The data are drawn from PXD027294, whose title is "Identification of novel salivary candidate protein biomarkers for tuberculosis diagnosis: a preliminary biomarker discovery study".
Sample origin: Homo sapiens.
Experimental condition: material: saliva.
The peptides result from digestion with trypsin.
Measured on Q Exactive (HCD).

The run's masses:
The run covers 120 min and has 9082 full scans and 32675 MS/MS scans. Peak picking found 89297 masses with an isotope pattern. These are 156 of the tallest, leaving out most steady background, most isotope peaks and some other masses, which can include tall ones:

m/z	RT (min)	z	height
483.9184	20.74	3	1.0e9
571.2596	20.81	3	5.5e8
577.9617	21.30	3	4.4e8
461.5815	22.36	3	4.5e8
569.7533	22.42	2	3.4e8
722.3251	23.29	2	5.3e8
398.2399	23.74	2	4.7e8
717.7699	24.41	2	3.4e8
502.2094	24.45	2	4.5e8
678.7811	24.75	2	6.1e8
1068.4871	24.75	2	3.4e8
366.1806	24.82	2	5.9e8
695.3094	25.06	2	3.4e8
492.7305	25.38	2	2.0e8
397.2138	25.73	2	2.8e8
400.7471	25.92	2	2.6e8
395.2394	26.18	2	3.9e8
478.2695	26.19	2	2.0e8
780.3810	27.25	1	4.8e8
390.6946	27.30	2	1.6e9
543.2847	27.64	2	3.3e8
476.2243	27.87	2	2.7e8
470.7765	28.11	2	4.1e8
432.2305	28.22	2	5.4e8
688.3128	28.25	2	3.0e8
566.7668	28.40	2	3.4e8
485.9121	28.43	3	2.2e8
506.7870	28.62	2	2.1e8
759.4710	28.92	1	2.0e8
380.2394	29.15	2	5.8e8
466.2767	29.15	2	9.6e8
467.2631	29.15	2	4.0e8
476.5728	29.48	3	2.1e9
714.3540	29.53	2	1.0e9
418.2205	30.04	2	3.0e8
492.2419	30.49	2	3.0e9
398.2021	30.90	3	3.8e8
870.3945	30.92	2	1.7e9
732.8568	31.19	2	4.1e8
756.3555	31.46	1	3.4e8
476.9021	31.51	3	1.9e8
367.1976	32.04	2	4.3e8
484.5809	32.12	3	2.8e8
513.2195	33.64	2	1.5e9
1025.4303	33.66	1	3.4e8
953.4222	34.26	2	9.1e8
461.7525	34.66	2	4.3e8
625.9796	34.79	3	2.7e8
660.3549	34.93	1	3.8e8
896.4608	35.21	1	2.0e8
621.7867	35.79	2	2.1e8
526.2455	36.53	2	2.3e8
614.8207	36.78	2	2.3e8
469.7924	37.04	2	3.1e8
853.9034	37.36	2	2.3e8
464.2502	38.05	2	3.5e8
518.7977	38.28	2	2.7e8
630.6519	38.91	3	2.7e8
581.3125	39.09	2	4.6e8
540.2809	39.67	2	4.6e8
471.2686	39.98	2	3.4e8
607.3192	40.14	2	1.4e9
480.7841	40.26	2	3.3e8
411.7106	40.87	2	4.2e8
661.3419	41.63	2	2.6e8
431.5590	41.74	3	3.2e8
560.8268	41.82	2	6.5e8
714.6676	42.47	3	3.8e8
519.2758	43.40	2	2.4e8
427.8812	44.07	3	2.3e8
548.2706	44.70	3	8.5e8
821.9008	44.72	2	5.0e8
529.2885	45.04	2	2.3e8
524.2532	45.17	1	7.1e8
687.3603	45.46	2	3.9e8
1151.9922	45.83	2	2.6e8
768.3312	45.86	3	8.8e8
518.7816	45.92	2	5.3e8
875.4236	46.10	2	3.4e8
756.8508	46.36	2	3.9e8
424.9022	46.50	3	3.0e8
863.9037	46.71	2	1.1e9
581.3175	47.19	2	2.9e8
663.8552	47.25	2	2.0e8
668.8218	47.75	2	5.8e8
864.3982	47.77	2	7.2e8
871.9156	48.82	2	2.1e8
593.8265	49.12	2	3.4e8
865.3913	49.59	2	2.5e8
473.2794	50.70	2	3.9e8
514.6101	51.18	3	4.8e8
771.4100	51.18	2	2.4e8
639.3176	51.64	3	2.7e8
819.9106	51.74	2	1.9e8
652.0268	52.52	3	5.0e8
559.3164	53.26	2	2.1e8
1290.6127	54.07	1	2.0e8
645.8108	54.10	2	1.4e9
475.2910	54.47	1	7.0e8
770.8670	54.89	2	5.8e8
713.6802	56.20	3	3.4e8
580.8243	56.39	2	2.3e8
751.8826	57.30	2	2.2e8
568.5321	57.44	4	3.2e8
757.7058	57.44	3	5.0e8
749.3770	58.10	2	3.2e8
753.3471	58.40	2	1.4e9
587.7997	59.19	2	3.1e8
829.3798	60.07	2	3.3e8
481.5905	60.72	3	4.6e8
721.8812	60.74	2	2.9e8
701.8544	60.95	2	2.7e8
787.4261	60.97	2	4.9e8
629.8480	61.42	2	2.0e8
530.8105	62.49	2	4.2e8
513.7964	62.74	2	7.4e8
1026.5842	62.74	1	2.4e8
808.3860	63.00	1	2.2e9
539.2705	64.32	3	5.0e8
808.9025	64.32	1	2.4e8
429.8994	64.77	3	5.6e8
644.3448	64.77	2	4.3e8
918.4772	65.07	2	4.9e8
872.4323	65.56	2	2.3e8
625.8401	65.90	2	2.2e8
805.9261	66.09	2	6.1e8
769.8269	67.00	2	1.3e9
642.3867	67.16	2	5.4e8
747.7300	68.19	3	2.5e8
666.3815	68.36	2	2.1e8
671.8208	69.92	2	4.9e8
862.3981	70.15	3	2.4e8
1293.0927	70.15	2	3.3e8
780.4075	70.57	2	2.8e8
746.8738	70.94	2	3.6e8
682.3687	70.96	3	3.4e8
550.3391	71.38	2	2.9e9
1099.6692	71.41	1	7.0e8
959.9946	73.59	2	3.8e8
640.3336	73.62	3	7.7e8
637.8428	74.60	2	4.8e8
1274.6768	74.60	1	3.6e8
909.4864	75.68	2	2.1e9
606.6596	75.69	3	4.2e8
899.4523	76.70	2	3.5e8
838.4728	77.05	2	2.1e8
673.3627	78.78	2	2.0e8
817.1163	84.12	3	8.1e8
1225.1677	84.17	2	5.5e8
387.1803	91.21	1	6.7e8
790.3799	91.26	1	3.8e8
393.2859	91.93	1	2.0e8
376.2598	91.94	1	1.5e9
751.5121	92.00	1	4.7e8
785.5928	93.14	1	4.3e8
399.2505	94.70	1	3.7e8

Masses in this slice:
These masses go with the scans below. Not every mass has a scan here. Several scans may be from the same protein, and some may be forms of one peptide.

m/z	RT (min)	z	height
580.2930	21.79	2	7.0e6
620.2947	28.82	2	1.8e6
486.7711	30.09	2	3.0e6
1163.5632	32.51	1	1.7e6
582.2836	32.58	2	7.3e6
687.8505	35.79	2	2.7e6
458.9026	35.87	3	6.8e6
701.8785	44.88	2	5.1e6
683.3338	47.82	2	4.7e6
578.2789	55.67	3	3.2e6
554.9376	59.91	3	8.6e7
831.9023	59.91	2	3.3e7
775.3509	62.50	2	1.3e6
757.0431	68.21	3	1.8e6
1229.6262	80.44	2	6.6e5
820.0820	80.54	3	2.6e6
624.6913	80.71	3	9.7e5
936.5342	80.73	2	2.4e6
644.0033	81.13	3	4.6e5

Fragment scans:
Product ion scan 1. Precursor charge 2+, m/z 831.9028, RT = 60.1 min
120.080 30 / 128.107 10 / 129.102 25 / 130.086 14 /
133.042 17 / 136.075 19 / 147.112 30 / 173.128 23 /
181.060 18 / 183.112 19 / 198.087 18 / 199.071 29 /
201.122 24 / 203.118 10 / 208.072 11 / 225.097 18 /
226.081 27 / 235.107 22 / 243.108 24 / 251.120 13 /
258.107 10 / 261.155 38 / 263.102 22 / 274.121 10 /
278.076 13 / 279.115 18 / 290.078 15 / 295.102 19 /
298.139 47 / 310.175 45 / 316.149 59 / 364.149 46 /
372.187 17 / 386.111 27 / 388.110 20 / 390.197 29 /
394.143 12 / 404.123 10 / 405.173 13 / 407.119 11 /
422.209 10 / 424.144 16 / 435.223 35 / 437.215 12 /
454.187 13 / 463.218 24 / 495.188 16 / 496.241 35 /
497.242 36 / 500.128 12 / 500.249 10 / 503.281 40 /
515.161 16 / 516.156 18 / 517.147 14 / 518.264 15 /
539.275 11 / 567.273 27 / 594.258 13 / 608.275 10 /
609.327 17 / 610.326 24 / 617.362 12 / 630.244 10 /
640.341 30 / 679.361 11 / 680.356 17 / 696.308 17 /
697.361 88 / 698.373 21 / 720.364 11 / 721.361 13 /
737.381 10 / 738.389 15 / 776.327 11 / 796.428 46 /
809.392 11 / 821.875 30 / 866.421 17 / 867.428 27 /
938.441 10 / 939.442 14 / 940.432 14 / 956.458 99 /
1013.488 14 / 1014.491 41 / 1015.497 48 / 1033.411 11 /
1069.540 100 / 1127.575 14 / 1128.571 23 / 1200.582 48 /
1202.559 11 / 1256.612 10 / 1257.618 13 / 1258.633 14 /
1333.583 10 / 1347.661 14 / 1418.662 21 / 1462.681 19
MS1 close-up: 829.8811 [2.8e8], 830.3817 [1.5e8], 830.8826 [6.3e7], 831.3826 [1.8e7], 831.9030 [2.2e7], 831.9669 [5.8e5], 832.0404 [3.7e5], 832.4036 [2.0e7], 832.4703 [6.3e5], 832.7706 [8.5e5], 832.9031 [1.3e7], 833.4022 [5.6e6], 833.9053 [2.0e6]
Top hit: VTDFMLC(cam)VGHLEGGK [99%]
Peak assignments:
imm(F)	120.080
y1-H2O	129.102
y1-NH3	130.086
imm(C(cam))	133.042
y1	147.112
a2	173.128
b2-H2O	183.112
b2	201.122
y3	261.155
b3-H2O	298.139
b3	316.149
int(TDF)	364.149
y4-H2O	372.187
y4	390.197
int(DFM)	394.143
a4	435.223
int(GHLE)	437.215
int(C(cam)VGH)	454.187
b4	463.218
int(TDFM)	495.188
y5	503.281
b5	594.258
y6	640.341
y7	697.361
y8	796.428
y9-H2O	938.441
y9	956.458
y10	1069.540
y11	1200.582
y12	1347.661
y13	1462.681

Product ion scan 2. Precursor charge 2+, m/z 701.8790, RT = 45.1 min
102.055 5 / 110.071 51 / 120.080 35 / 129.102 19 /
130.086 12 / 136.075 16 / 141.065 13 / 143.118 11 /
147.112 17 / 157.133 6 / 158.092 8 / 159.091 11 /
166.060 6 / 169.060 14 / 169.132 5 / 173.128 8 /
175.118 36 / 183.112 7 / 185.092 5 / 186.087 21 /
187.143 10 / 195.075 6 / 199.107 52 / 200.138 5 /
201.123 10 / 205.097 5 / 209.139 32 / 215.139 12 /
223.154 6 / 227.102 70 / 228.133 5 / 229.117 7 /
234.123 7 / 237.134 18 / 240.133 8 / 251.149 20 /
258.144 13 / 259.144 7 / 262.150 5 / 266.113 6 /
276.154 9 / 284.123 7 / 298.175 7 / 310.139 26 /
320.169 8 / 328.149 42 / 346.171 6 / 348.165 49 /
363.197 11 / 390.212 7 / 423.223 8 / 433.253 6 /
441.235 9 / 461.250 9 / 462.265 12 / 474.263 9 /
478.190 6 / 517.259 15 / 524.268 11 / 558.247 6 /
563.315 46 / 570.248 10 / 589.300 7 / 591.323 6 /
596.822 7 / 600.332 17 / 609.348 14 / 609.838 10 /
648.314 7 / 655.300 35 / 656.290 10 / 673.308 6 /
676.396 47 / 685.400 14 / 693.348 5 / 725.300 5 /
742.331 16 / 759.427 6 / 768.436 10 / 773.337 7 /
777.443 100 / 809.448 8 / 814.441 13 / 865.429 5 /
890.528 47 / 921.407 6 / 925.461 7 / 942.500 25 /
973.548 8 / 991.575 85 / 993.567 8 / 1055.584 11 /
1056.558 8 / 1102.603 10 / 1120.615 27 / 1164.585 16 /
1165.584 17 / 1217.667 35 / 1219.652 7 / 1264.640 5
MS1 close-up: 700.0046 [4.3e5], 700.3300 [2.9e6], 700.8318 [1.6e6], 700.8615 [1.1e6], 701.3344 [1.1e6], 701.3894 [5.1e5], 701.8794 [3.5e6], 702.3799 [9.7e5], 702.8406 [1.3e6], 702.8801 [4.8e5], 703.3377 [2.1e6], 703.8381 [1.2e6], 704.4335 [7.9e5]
Top hit: ANPETLTITVTSR [99%]
Peak assignments:
imm(E)	102.055
a2	158.092
b2-NH3	169.060
y1	175.118
b2	186.087
y2	262.150
b3-NH3	266.113
int(PET-H2O)	310.139
int(PET)	328.149
y3-NH3	346.171
y3	363.197
int(PETL)	441.235
y4	462.265
y5	563.315
y11-H2O++	600.332
y6	676.396
y7-H2O	759.427
y7	777.443
y8	890.528
y9	991.575
y10-H2O	1102.603
y10	1120.615
y11	1217.667

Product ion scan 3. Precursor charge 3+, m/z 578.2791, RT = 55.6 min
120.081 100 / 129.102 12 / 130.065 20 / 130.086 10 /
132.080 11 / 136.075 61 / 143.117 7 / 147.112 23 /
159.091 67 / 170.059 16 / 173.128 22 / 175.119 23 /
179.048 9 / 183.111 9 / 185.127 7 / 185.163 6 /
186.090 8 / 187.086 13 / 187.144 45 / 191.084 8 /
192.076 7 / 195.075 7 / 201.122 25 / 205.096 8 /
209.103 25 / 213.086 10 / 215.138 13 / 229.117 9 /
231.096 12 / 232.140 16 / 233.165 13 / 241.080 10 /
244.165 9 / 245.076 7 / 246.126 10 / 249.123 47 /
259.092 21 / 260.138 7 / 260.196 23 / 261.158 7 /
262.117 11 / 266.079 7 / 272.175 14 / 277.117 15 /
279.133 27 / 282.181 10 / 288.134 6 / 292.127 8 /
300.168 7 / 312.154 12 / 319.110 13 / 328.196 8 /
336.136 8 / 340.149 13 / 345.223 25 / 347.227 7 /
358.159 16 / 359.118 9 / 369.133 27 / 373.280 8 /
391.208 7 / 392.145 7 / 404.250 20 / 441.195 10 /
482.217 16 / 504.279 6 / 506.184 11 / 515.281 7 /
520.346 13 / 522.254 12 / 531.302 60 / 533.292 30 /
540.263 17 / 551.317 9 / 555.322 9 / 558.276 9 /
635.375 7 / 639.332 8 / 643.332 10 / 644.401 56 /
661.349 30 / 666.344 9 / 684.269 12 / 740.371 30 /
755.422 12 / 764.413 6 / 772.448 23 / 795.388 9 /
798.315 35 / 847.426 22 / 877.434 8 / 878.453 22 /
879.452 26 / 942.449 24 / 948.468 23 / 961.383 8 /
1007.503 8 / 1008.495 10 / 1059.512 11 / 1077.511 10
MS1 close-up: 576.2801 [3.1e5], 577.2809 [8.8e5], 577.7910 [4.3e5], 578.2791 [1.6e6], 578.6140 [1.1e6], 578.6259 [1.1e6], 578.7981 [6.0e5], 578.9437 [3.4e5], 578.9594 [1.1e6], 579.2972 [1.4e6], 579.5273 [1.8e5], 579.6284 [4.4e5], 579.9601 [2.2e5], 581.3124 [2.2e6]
Top hit: AHC(cam)ISDNYQLWLGR [99%]
Peak assignments:
imm(Y)	136.075
imm(W)	159.091
y1	175.119
b2	209.103
y2	232.140
y3-NH3	328.196
y3	345.223
b3	369.133
b4	482.217
y4	531.302
b6	684.269
y6-NH3	755.422
y6	772.448
b7	798.315
b8	961.383

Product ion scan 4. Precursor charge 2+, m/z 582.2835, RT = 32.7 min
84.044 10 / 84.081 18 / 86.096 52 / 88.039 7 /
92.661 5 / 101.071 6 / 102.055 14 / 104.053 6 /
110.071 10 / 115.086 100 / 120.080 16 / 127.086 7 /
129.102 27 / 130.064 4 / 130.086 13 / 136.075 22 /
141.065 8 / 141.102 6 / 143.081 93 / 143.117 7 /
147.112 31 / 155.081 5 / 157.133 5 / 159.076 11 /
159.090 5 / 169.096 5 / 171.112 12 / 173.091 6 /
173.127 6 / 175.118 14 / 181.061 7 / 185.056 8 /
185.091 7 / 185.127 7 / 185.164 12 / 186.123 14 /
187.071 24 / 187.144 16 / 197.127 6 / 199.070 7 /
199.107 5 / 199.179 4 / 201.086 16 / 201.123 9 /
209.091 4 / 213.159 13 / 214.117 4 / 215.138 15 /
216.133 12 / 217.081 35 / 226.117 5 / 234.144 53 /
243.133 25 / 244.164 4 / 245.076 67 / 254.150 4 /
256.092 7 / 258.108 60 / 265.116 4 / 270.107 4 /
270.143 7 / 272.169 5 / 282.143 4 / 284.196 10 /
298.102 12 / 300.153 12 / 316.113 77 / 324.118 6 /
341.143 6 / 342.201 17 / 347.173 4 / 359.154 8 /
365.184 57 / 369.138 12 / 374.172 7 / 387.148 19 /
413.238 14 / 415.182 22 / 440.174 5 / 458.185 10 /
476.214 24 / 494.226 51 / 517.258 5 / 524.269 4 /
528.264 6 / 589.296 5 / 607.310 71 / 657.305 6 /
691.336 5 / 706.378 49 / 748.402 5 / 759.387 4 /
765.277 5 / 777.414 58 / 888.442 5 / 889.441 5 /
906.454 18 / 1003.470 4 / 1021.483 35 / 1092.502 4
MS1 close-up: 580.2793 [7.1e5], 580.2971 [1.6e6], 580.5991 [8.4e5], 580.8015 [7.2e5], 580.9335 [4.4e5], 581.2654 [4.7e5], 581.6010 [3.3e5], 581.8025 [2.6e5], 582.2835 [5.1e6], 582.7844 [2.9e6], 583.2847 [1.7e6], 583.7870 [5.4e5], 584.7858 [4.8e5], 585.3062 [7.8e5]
Top hit: AADEAVIEMSK [99%]
Peak assignments:
imm(E-H2O)	84.044
imm(K-NH3)	84.081
imm(L/I)	86.096
imm(D)	88.039
imm(E)	102.055
imm(M)	104.053
a2	115.086
y1-H2O	129.102
y1-NH3	130.086
b2	143.081
int(AV-CO)	143.117
y1	147.112
int(AD-CO)	159.076
int(AV)	171.112
int(EA-CO)	173.091
int(VI-CO)	185.164
int(AD)	187.071
int(EA)	201.086
int(VI)	213.159
int(IE-CO)	215.138
y2-H2O	216.133
int(DE-CO)	217.081
y2	234.144
int(IE)	243.133
int(DE)	245.076
b3	258.108
int(EAV-H2O)	282.143
int(AVI)	284.196
int(ADE-H2O)	298.102
int(EAV)	300.153
int(ADE)	316.113
int(VIE)	342.201
y3-H2O	347.173
a4	359.154
y3	365.184
b4-H2O	369.138
int(IEM)	374.172
b4	387.148
int(EAVI)	413.238
int(DEAV)	415.182
b5-H2O	440.174
b5	458.185
y4-H2O	476.214
y4	494.226
y5-H2O	589.296
y5	607.310
y6	706.378
y7	777.414
y8-H2O	888.442
y8-H2O 13C	889.441
y8	906.454
y9-H2O	1003.470
y9	1021.483

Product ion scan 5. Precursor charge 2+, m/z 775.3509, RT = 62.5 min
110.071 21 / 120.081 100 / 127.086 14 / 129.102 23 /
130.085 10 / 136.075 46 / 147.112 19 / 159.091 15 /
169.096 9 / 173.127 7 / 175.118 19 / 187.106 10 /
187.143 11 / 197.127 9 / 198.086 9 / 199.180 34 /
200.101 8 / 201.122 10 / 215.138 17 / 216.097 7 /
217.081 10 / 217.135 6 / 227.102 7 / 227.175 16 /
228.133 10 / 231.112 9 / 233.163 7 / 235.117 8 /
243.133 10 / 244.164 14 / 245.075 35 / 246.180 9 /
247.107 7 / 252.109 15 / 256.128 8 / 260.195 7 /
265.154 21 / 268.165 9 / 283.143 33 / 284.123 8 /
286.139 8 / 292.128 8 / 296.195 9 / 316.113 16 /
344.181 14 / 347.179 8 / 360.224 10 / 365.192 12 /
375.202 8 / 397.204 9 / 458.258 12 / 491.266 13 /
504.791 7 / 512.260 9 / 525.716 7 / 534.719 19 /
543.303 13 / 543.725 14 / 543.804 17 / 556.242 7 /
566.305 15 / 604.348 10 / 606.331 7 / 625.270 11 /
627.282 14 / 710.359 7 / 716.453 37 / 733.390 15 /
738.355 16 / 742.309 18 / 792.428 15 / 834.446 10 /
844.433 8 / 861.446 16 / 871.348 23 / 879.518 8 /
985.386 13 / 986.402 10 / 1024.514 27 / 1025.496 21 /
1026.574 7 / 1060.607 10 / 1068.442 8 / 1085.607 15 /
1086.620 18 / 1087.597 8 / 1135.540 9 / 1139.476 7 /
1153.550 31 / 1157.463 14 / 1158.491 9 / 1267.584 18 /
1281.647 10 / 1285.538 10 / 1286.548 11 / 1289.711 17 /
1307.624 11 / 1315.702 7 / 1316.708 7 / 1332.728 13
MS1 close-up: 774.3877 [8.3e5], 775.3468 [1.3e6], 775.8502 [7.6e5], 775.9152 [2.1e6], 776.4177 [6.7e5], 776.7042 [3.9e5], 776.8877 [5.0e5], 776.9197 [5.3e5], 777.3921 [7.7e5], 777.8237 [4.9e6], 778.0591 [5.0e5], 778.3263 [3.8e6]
Top hit: HNLFDDENTAQFV [99%]
Peak assignments:
imm(H)	110.071
imm(F)	120.081
b2	252.109
y2	265.154
b3-H2O	347.179
b3	365.192
y3-H2O	375.202
b4	512.260
b9-H2O++	534.719
b9++	543.725
b5	627.282
b6	742.309
b7	871.348
b8	985.386
b9-H2O	1068.442
b10-H2O	1139.476
b10	1157.463
b11	1285.538
b11 13C	1286.548

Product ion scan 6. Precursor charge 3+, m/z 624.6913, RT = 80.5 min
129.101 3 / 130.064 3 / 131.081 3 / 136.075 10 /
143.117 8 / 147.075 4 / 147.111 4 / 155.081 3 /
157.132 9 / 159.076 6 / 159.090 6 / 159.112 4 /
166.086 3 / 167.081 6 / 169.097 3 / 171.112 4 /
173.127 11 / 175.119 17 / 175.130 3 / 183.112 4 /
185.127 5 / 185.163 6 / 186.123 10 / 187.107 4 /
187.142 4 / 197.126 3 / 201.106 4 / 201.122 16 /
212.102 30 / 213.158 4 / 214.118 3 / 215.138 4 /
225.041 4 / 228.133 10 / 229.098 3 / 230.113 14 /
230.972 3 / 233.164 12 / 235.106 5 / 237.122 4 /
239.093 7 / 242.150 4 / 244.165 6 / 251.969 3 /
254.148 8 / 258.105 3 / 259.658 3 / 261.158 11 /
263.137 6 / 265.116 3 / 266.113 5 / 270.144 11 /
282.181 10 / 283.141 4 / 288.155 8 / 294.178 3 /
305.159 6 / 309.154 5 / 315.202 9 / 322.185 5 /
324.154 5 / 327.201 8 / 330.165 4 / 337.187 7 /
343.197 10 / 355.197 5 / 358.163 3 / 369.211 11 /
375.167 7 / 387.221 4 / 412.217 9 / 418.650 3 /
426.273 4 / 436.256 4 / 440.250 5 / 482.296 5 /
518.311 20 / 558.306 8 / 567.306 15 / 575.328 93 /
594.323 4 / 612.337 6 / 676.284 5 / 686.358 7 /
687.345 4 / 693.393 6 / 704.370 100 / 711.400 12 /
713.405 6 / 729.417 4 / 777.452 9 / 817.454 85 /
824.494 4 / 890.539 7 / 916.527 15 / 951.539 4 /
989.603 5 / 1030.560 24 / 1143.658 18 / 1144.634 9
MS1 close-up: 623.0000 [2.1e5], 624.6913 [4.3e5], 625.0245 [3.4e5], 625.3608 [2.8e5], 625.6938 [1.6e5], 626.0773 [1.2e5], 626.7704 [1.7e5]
Top hit: ASAISVTVLNVIEGPVFR [99%]
Peak assignments:
a2	131.081
int(GP)	155.081
int(AI-CO)	157.132
b2	159.076
int(SV-CO)	159.112
int(SV-H2O)	169.097
int(IS-CO)	173.127
y1	175.119
int(IS-H2O)	183.112
int(AI)	185.127
int(VL-CO)	185.163
int(NV-CO)	186.123
int(SV)	187.107
int(PV)	197.126
int(IS)	201.122
b3-H2O	212.102
int(VL)	213.158
int(NV)	214.118
int(LN)	228.133
b3	230.113
int(GPV)	254.148
y4++	259.658
int(SVT-H2O)	270.144
int(SVT)	288.155
y2-NH3	305.159
a4	315.202
y2	322.185
int(VLN)	327.201
b4	343.197
int(SVTV)	387.221
b5-H2O	412.217
int(VLNV)	426.273
y4	518.311
y5-NH3	558.306
y5	575.328
b7-H2O	612.337
y6-H2O	686.358
y6-NH3	687.345
y6	704.370
b8-H2O	711.400
y13-NH3++	713.405
b8	729.417
y7	817.454
b9-H2O	824.494
y8	916.527
y9	1030.560
y10	1143.658

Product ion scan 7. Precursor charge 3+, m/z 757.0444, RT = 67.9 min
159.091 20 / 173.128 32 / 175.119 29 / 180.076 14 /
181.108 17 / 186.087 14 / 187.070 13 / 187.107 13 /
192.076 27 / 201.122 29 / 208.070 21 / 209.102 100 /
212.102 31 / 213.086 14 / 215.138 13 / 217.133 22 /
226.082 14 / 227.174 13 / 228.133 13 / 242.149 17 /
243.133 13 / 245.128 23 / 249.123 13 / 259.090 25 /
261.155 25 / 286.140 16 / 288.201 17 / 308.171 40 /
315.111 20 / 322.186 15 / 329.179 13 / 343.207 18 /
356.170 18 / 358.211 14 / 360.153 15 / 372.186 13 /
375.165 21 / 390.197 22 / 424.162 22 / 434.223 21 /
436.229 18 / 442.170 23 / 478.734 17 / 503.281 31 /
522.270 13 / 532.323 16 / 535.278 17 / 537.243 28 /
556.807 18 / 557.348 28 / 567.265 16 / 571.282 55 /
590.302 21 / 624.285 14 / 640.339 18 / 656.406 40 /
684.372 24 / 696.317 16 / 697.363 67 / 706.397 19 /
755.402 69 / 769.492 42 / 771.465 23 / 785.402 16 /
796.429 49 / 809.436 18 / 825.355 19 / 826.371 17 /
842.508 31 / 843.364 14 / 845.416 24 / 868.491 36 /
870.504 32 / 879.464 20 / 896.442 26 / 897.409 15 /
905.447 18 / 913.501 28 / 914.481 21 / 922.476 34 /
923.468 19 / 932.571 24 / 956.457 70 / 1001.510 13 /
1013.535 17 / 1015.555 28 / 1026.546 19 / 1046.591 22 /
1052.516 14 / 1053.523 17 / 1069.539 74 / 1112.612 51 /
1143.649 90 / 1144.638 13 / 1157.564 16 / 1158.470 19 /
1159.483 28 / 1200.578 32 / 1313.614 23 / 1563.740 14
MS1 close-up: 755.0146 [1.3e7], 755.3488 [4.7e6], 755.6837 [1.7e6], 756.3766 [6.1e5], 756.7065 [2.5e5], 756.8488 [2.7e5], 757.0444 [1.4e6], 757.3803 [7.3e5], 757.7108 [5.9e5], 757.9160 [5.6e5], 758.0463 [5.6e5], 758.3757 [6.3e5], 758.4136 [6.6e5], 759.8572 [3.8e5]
Against scan 1, the neutral mass is about 606.32 Da heavier. The peaks in common include scan 1's y3, y4, y5, y6, y7, y8 and y9. Moved by the same mass: scan 1's b3 to 922.476 (b8 here), b4 to 1069.539 (b9 here), b5 to 1200.578 (b10 here).
Top hit: AHVQK(carb)VTDFMLC(cam)VGHLEGGK [90%]
Peak assignments:
a2	181.108
y2-NH3	187.107
b2	209.102
y3	261.155
b3	308.171
y4-H2O	372.186
y4	390.197
b4	436.229
y9++	478.734
y5	503.281
b9++	535.278
b5-NH3	590.302
y6	640.339
y7	697.363
b6	706.397
y8	796.429
b8-NH3	905.447
b8	922.476
y9	956.457
b9-NH3	1052.516
b9-NH3 13C	1053.523
b9	1069.539
b10	1200.578
y14	1563.740

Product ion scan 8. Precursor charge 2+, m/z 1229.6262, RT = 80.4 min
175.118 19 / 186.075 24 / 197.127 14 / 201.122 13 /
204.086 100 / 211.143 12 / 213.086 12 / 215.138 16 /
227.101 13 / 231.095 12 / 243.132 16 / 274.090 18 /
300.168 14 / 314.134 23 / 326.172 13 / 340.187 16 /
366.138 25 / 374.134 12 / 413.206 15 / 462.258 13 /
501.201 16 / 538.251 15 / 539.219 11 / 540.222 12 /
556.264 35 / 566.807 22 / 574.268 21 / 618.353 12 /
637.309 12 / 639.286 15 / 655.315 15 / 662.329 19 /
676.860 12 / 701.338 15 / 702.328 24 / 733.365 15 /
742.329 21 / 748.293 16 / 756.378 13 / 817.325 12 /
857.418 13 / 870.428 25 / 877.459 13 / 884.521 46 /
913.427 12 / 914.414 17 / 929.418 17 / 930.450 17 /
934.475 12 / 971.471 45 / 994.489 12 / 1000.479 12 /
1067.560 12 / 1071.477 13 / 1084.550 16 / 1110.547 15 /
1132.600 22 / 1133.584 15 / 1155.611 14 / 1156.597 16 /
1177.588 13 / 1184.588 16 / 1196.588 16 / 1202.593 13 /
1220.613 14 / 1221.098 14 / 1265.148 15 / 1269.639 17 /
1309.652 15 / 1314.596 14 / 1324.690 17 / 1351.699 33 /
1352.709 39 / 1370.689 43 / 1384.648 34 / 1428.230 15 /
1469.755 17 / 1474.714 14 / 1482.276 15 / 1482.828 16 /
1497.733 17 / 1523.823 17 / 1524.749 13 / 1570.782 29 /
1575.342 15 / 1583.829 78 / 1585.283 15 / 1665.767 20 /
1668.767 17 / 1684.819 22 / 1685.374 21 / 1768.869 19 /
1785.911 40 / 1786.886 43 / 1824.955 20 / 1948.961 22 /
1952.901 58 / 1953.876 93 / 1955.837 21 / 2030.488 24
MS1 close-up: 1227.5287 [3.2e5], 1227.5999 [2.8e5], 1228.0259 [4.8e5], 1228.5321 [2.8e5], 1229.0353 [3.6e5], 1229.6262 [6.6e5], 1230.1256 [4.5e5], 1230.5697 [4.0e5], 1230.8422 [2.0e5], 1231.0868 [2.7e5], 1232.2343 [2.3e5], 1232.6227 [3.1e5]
Top hit: EITETVTNTVTNAITHAAESLDK [90%]
Peak assignments:
a2	215.138
b2	243.132
b3-H2O	326.172
y4	462.258
b5-H2O	556.264
b5	574.268
b6-H2O	655.315
y6	662.329
y7	733.365
b7-H2O	756.378
y8	870.428
b18++	934.475
y9	971.471
y10	1084.550
y11	1155.611
y22-NH3++	1156.597
parent-H2O++	1220.613
parent-NH3++	1221.098
y12	1269.639
y13	1370.689
y14	1469.755
y15	1570.782
y16	1684.819
y17-NH3	1768.869
y17	1785.911

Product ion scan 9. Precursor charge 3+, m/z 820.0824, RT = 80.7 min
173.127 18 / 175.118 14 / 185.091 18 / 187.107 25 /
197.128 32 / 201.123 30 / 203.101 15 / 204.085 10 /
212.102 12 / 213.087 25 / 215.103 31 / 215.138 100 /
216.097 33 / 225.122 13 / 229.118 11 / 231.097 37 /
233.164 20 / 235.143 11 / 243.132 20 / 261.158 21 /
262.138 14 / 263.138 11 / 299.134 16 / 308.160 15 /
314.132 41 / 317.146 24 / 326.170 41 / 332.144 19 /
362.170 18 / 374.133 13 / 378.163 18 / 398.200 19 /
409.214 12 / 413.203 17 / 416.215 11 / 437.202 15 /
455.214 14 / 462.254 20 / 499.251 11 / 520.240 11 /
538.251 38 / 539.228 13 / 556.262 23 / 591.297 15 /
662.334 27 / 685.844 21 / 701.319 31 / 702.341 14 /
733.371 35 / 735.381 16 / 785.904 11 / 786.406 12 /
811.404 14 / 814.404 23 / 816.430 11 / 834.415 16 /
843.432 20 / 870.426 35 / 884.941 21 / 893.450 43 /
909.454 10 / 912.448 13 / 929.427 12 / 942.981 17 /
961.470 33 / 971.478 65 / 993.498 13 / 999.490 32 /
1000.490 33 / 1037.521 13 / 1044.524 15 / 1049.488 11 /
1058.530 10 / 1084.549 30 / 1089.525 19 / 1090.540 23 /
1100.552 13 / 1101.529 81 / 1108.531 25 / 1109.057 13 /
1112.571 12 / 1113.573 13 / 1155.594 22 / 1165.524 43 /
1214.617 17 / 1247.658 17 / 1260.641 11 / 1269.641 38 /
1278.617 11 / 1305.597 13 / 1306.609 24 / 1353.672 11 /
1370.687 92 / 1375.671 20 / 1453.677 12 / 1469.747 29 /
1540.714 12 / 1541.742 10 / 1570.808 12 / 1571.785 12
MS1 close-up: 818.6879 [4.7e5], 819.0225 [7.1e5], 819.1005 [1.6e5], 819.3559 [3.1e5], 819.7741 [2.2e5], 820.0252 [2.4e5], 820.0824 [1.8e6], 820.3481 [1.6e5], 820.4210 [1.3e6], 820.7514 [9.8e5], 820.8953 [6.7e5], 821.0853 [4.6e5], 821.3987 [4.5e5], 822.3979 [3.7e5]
Same neutral mass as scan 8, in a different charge state and at about the same time. Recurring here: that scan's y8, y9, y10, y11, y12, y13, y14 and y15.
Top hit: EITETVTNTVTNAITHAAESLDK [99%]
Peak assignments:
a2	215.138
b2-H2O	225.122
b2	243.132
y2	262.138
int(TNT-H2O)	299.134
int(TET-H2O)	314.132
int(TNT)	317.146
b3-H2O	326.170
int(TET)	332.144
int(TVTN)	416.215
b4-H2O	455.214
y4	462.254
b5-H2O	556.262
y5	591.297
y6	662.334
y13++	685.844
y7	733.371
y14++	735.381
y15++	785.904
y15++ 13C	786.406
parent-NH3+++	814.404
y16-NH3++	834.415
y8	870.426
y17-NH3++	884.941
y17++	893.450
y18++	942.981
y9	971.478
y19++	993.498
y10	1084.549
b21-NH3++	1090.540
y11	1155.594
y12	1269.641
y13-NH3	1353.672
y13	1370.687
y14	1469.747
y15	1570.808
b15-NH3	1571.785

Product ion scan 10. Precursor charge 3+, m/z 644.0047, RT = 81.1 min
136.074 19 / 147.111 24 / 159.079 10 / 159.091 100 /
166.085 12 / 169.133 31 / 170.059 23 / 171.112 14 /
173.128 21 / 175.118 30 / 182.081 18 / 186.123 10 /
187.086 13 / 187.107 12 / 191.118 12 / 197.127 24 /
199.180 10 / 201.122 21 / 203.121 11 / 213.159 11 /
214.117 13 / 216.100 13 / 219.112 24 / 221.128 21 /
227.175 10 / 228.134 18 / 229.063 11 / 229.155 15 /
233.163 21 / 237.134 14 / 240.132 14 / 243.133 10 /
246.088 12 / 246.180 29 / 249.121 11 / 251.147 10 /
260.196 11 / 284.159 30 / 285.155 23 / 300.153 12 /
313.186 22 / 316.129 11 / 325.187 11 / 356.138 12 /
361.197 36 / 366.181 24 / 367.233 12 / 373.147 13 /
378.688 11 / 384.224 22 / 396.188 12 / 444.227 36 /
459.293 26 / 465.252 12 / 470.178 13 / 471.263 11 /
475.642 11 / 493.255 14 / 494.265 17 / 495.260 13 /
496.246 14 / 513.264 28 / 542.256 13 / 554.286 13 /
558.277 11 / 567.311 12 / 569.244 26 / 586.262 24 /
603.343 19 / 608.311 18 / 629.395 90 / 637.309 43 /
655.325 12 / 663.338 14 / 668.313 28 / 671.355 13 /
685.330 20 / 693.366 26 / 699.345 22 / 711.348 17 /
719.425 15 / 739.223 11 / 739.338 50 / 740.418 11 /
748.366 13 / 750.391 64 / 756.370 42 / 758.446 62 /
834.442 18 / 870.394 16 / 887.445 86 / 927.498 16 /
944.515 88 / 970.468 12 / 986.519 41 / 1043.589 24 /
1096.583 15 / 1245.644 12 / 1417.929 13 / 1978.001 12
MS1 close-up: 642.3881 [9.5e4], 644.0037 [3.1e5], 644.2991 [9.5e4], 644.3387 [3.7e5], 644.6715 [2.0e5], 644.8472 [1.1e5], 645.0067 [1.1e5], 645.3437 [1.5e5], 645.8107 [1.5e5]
Top hit: MNSGPVVAMVWEGLNVVK [99%]
Peak assignments:
y1	147.111
imm(W)	159.091
y3++	173.128
b2-NH3	229.063
y2-NH3	229.155
b2	246.088
y2	246.180
int(GLN)	285.155
int(EGL)	300.153
int(NVV)	313.186
int(PVVA)	367.233
int(WEG)	373.147
int(GLNV)	384.224
y4	459.293
b5-NH3	470.178
b6-NH3	569.244
b6	586.262
y6	629.395
b7-NH3	668.313
b7	685.330
b8-NH3	739.338
y7-H2O	740.418
b8	756.370
y7	758.446
y16-NH3++	834.442
b9-NH3	870.394
y8-NH3	927.498
y8	944.515
y9	1043.589
y11	1245.644

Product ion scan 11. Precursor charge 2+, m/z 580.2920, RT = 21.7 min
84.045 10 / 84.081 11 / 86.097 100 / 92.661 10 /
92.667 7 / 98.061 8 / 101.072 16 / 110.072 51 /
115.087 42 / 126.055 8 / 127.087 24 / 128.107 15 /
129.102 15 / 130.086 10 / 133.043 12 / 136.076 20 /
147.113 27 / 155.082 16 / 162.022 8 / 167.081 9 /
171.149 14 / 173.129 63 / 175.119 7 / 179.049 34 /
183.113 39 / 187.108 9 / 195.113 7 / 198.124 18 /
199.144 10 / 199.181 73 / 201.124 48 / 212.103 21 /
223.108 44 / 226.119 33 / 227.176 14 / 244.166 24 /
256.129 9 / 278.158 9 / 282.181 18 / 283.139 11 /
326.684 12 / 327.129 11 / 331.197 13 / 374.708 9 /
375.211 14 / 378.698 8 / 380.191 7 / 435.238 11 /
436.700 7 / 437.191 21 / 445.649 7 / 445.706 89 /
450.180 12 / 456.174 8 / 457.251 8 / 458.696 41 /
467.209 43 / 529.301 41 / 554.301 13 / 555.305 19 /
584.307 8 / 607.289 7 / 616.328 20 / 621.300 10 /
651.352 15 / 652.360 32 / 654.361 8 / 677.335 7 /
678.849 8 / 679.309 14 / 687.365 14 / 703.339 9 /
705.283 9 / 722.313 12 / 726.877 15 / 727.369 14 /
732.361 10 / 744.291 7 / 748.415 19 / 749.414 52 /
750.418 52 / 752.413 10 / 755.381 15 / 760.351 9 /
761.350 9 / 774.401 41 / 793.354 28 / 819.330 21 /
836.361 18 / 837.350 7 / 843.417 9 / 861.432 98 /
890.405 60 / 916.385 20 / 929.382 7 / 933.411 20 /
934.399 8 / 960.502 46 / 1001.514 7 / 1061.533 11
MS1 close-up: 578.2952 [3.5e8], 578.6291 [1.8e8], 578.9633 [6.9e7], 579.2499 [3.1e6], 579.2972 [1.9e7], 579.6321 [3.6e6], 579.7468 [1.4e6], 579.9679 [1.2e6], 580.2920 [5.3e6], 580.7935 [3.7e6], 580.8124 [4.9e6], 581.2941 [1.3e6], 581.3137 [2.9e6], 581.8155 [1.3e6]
Top hit: ILPNDEC(cam)K(carb)K [70%]
Peak assignments:
imm(E-H2O)	84.045
imm(K-NH3)	84.081
imm(L/I)	86.097
y1-H2O	129.102
y1-NH3	130.086
imm(C(cam))	133.043
y1	147.113
a2	199.181
b2	227.176
y7-NH3++	458.696
y7++	467.209
y4	607.289
y5-NH3	705.283
y5	722.313
y6-NH3	819.330
y6	836.361
y7-NH3	916.385
y7	933.411

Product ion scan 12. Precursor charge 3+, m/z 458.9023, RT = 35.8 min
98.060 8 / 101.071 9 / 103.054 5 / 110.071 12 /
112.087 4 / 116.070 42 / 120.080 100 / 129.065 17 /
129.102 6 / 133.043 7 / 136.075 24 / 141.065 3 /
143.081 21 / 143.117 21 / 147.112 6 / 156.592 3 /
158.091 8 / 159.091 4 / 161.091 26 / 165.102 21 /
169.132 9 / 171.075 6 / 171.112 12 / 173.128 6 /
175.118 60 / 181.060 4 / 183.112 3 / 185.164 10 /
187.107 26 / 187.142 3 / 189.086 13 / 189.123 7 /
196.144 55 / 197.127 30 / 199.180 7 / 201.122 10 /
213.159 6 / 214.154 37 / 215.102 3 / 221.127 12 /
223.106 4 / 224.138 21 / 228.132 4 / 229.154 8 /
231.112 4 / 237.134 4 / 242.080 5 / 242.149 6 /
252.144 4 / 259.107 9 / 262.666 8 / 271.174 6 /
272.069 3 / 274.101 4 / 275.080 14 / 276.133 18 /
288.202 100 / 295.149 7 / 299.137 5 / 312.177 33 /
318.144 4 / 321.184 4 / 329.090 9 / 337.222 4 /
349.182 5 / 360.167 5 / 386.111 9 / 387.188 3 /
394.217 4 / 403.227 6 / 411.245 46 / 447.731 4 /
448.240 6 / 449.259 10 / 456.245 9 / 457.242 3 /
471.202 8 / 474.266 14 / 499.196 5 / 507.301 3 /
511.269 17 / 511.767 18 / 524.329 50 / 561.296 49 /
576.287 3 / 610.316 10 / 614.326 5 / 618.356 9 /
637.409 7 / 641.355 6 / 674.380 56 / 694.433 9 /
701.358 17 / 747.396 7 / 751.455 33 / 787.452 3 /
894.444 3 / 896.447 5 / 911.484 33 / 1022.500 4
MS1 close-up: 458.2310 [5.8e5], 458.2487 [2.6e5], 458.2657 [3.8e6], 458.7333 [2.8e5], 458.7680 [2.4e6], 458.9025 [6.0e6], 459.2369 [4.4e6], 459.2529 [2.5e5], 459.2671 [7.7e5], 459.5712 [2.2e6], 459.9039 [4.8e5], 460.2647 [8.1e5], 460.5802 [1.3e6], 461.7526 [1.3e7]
Top hit: STFQC(cam)GGILVHR [99%]
Peak assignments:
imm(Q)	101.071
imm(H)	110.071
imm(R-NH3)	112.087
imm(F)	120.080
imm(C(cam))	133.043
y2++	156.592
y1-NH3	158.091
a2	161.091
b2-H2O	171.075
y1	175.118
b2	189.086
int(GGI)	228.132
y4++	262.666
int(C(cam)GG)	275.080
y2-NH3	295.149
y2	312.177
b3-H2O	318.144
y3-NH3	394.217
y3	411.245
y8-NH3++	447.731
y8++	456.245
y4-NH3	507.301
y9-NH3++	511.767
y4	524.329
y5	637.409
y6	694.433
y7	751.455
y8	911.484

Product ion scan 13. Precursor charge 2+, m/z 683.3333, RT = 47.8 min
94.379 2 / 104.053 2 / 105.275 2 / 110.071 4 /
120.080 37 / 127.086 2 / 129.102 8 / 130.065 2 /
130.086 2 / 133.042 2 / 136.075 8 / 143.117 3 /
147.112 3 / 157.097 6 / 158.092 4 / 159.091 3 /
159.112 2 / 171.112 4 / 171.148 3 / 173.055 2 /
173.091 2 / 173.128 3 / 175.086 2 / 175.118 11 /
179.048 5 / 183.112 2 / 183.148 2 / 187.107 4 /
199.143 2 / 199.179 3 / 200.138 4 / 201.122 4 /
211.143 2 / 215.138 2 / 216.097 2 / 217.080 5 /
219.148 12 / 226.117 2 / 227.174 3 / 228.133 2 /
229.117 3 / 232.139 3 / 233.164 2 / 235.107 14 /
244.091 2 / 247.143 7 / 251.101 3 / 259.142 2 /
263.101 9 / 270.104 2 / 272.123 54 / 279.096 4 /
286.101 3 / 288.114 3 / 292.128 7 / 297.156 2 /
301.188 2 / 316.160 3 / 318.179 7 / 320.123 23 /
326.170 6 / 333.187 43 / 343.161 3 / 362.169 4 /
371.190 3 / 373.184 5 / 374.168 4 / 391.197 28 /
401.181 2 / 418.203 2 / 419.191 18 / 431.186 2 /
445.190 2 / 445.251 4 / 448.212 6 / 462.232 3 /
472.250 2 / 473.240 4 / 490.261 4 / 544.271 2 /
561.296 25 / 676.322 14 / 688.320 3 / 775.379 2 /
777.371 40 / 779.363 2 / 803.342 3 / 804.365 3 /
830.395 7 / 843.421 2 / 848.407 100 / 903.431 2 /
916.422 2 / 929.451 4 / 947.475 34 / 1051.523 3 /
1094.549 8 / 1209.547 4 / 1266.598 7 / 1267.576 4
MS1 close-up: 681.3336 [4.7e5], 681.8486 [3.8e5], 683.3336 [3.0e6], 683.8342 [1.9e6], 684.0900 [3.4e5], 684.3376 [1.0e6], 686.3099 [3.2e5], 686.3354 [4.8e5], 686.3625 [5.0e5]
Top hit: VGDFVATDLDTGR [99%]
Peak assignments:
imm(F)	120.080
a2	129.102
int(VA-CO)	143.117
b2	157.097
y1-NH3	158.092
int(VA)	171.112
int(GD)	173.055
int(AT)	173.091
y1	175.118
int(DL-CO)	201.122
int(TD)	217.080
int(FV-CO)	219.148
int(DL)	229.117
y2	232.139
int(DF-CO)	235.107
int(FV)	247.143
int(DF)	263.101
b3	272.123
y3-NH3	316.160
int(FVA)	318.179
int(GDF)	320.123
y3	333.187
int(DFV)	362.169
a4	391.197
b4-H2O	401.181
b4	419.191
y4-NH3	431.186
int(TDLD)	445.190
y4	448.212
y5-NH3	544.271
y5	561.296
y6	676.322
y7	777.371
y8-H2O	830.395
y8	848.407
y9	947.475
y10	1094.549
y12	1266.598

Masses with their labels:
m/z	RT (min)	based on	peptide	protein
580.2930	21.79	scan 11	ILPNDEC(cam)K(carb)K (uncertain)	KLK1, if the peptide is right
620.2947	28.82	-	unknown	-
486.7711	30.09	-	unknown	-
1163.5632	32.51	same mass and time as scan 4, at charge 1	AADEAVIEMSK	CLCA4
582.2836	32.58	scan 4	AADEAVIEMSK	CLCA4
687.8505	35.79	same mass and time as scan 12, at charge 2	STFQC(cam)GGILVHR	KLK1
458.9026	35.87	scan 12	STFQC(cam)GGILVHR	KLK1
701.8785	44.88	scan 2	ANPETLTITVTSR	CLCA4
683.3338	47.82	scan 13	VGDFVATDLDTGR	DSG1, a contaminant
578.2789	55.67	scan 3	AHC(cam)ISDNYQLWLGR	KLK1
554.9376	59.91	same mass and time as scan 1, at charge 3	VTDFMLC(cam)VGHLEGGK	KLK1
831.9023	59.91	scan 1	VTDFMLC(cam)VGHLEGGK	KLK1
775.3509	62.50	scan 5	HNLFDDENTAQFV	KLK1
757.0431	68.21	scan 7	AHVQK(carb)VTDFMLC(cam)VGHLEGGK	KLK1
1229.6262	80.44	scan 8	EITETVTNTVTNAITHAAESLDK	FAM25A
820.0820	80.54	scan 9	EITETVTNTVTNAITHAAESLDK	FAM25A
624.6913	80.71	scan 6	ASAISVTVLNVIEGPVFR	DSG1, a contaminant
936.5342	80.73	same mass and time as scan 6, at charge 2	ASAISVTVLNVIEGPVFR	DSG1, a contaminant
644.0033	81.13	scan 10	MNSGPVVAMVWEGLNVVK	NME2 (or a close relative)

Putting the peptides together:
- Scans 1, 3, 5, 7 and 12: 5 peptides of Kallikrein-1 (KLK1, P06870). These scans cover residues 46-57, 64-90 and 188-207 of its 262 residues. Scan 11 may belong here too.
- Scans 2 and 4: 2 peptides of Calcium-activated chloride channel regulator 4 (CLCA4, Q14CN2). These scans cover residues 441-451 and 573-585 of its 919 residues.
- Scans 6 and 13: 2 peptides of Desmoglein-1 (DSG1, Q02413), a common contaminant. These scans cover residues 369-386 and 404-416 of its 1049 residues.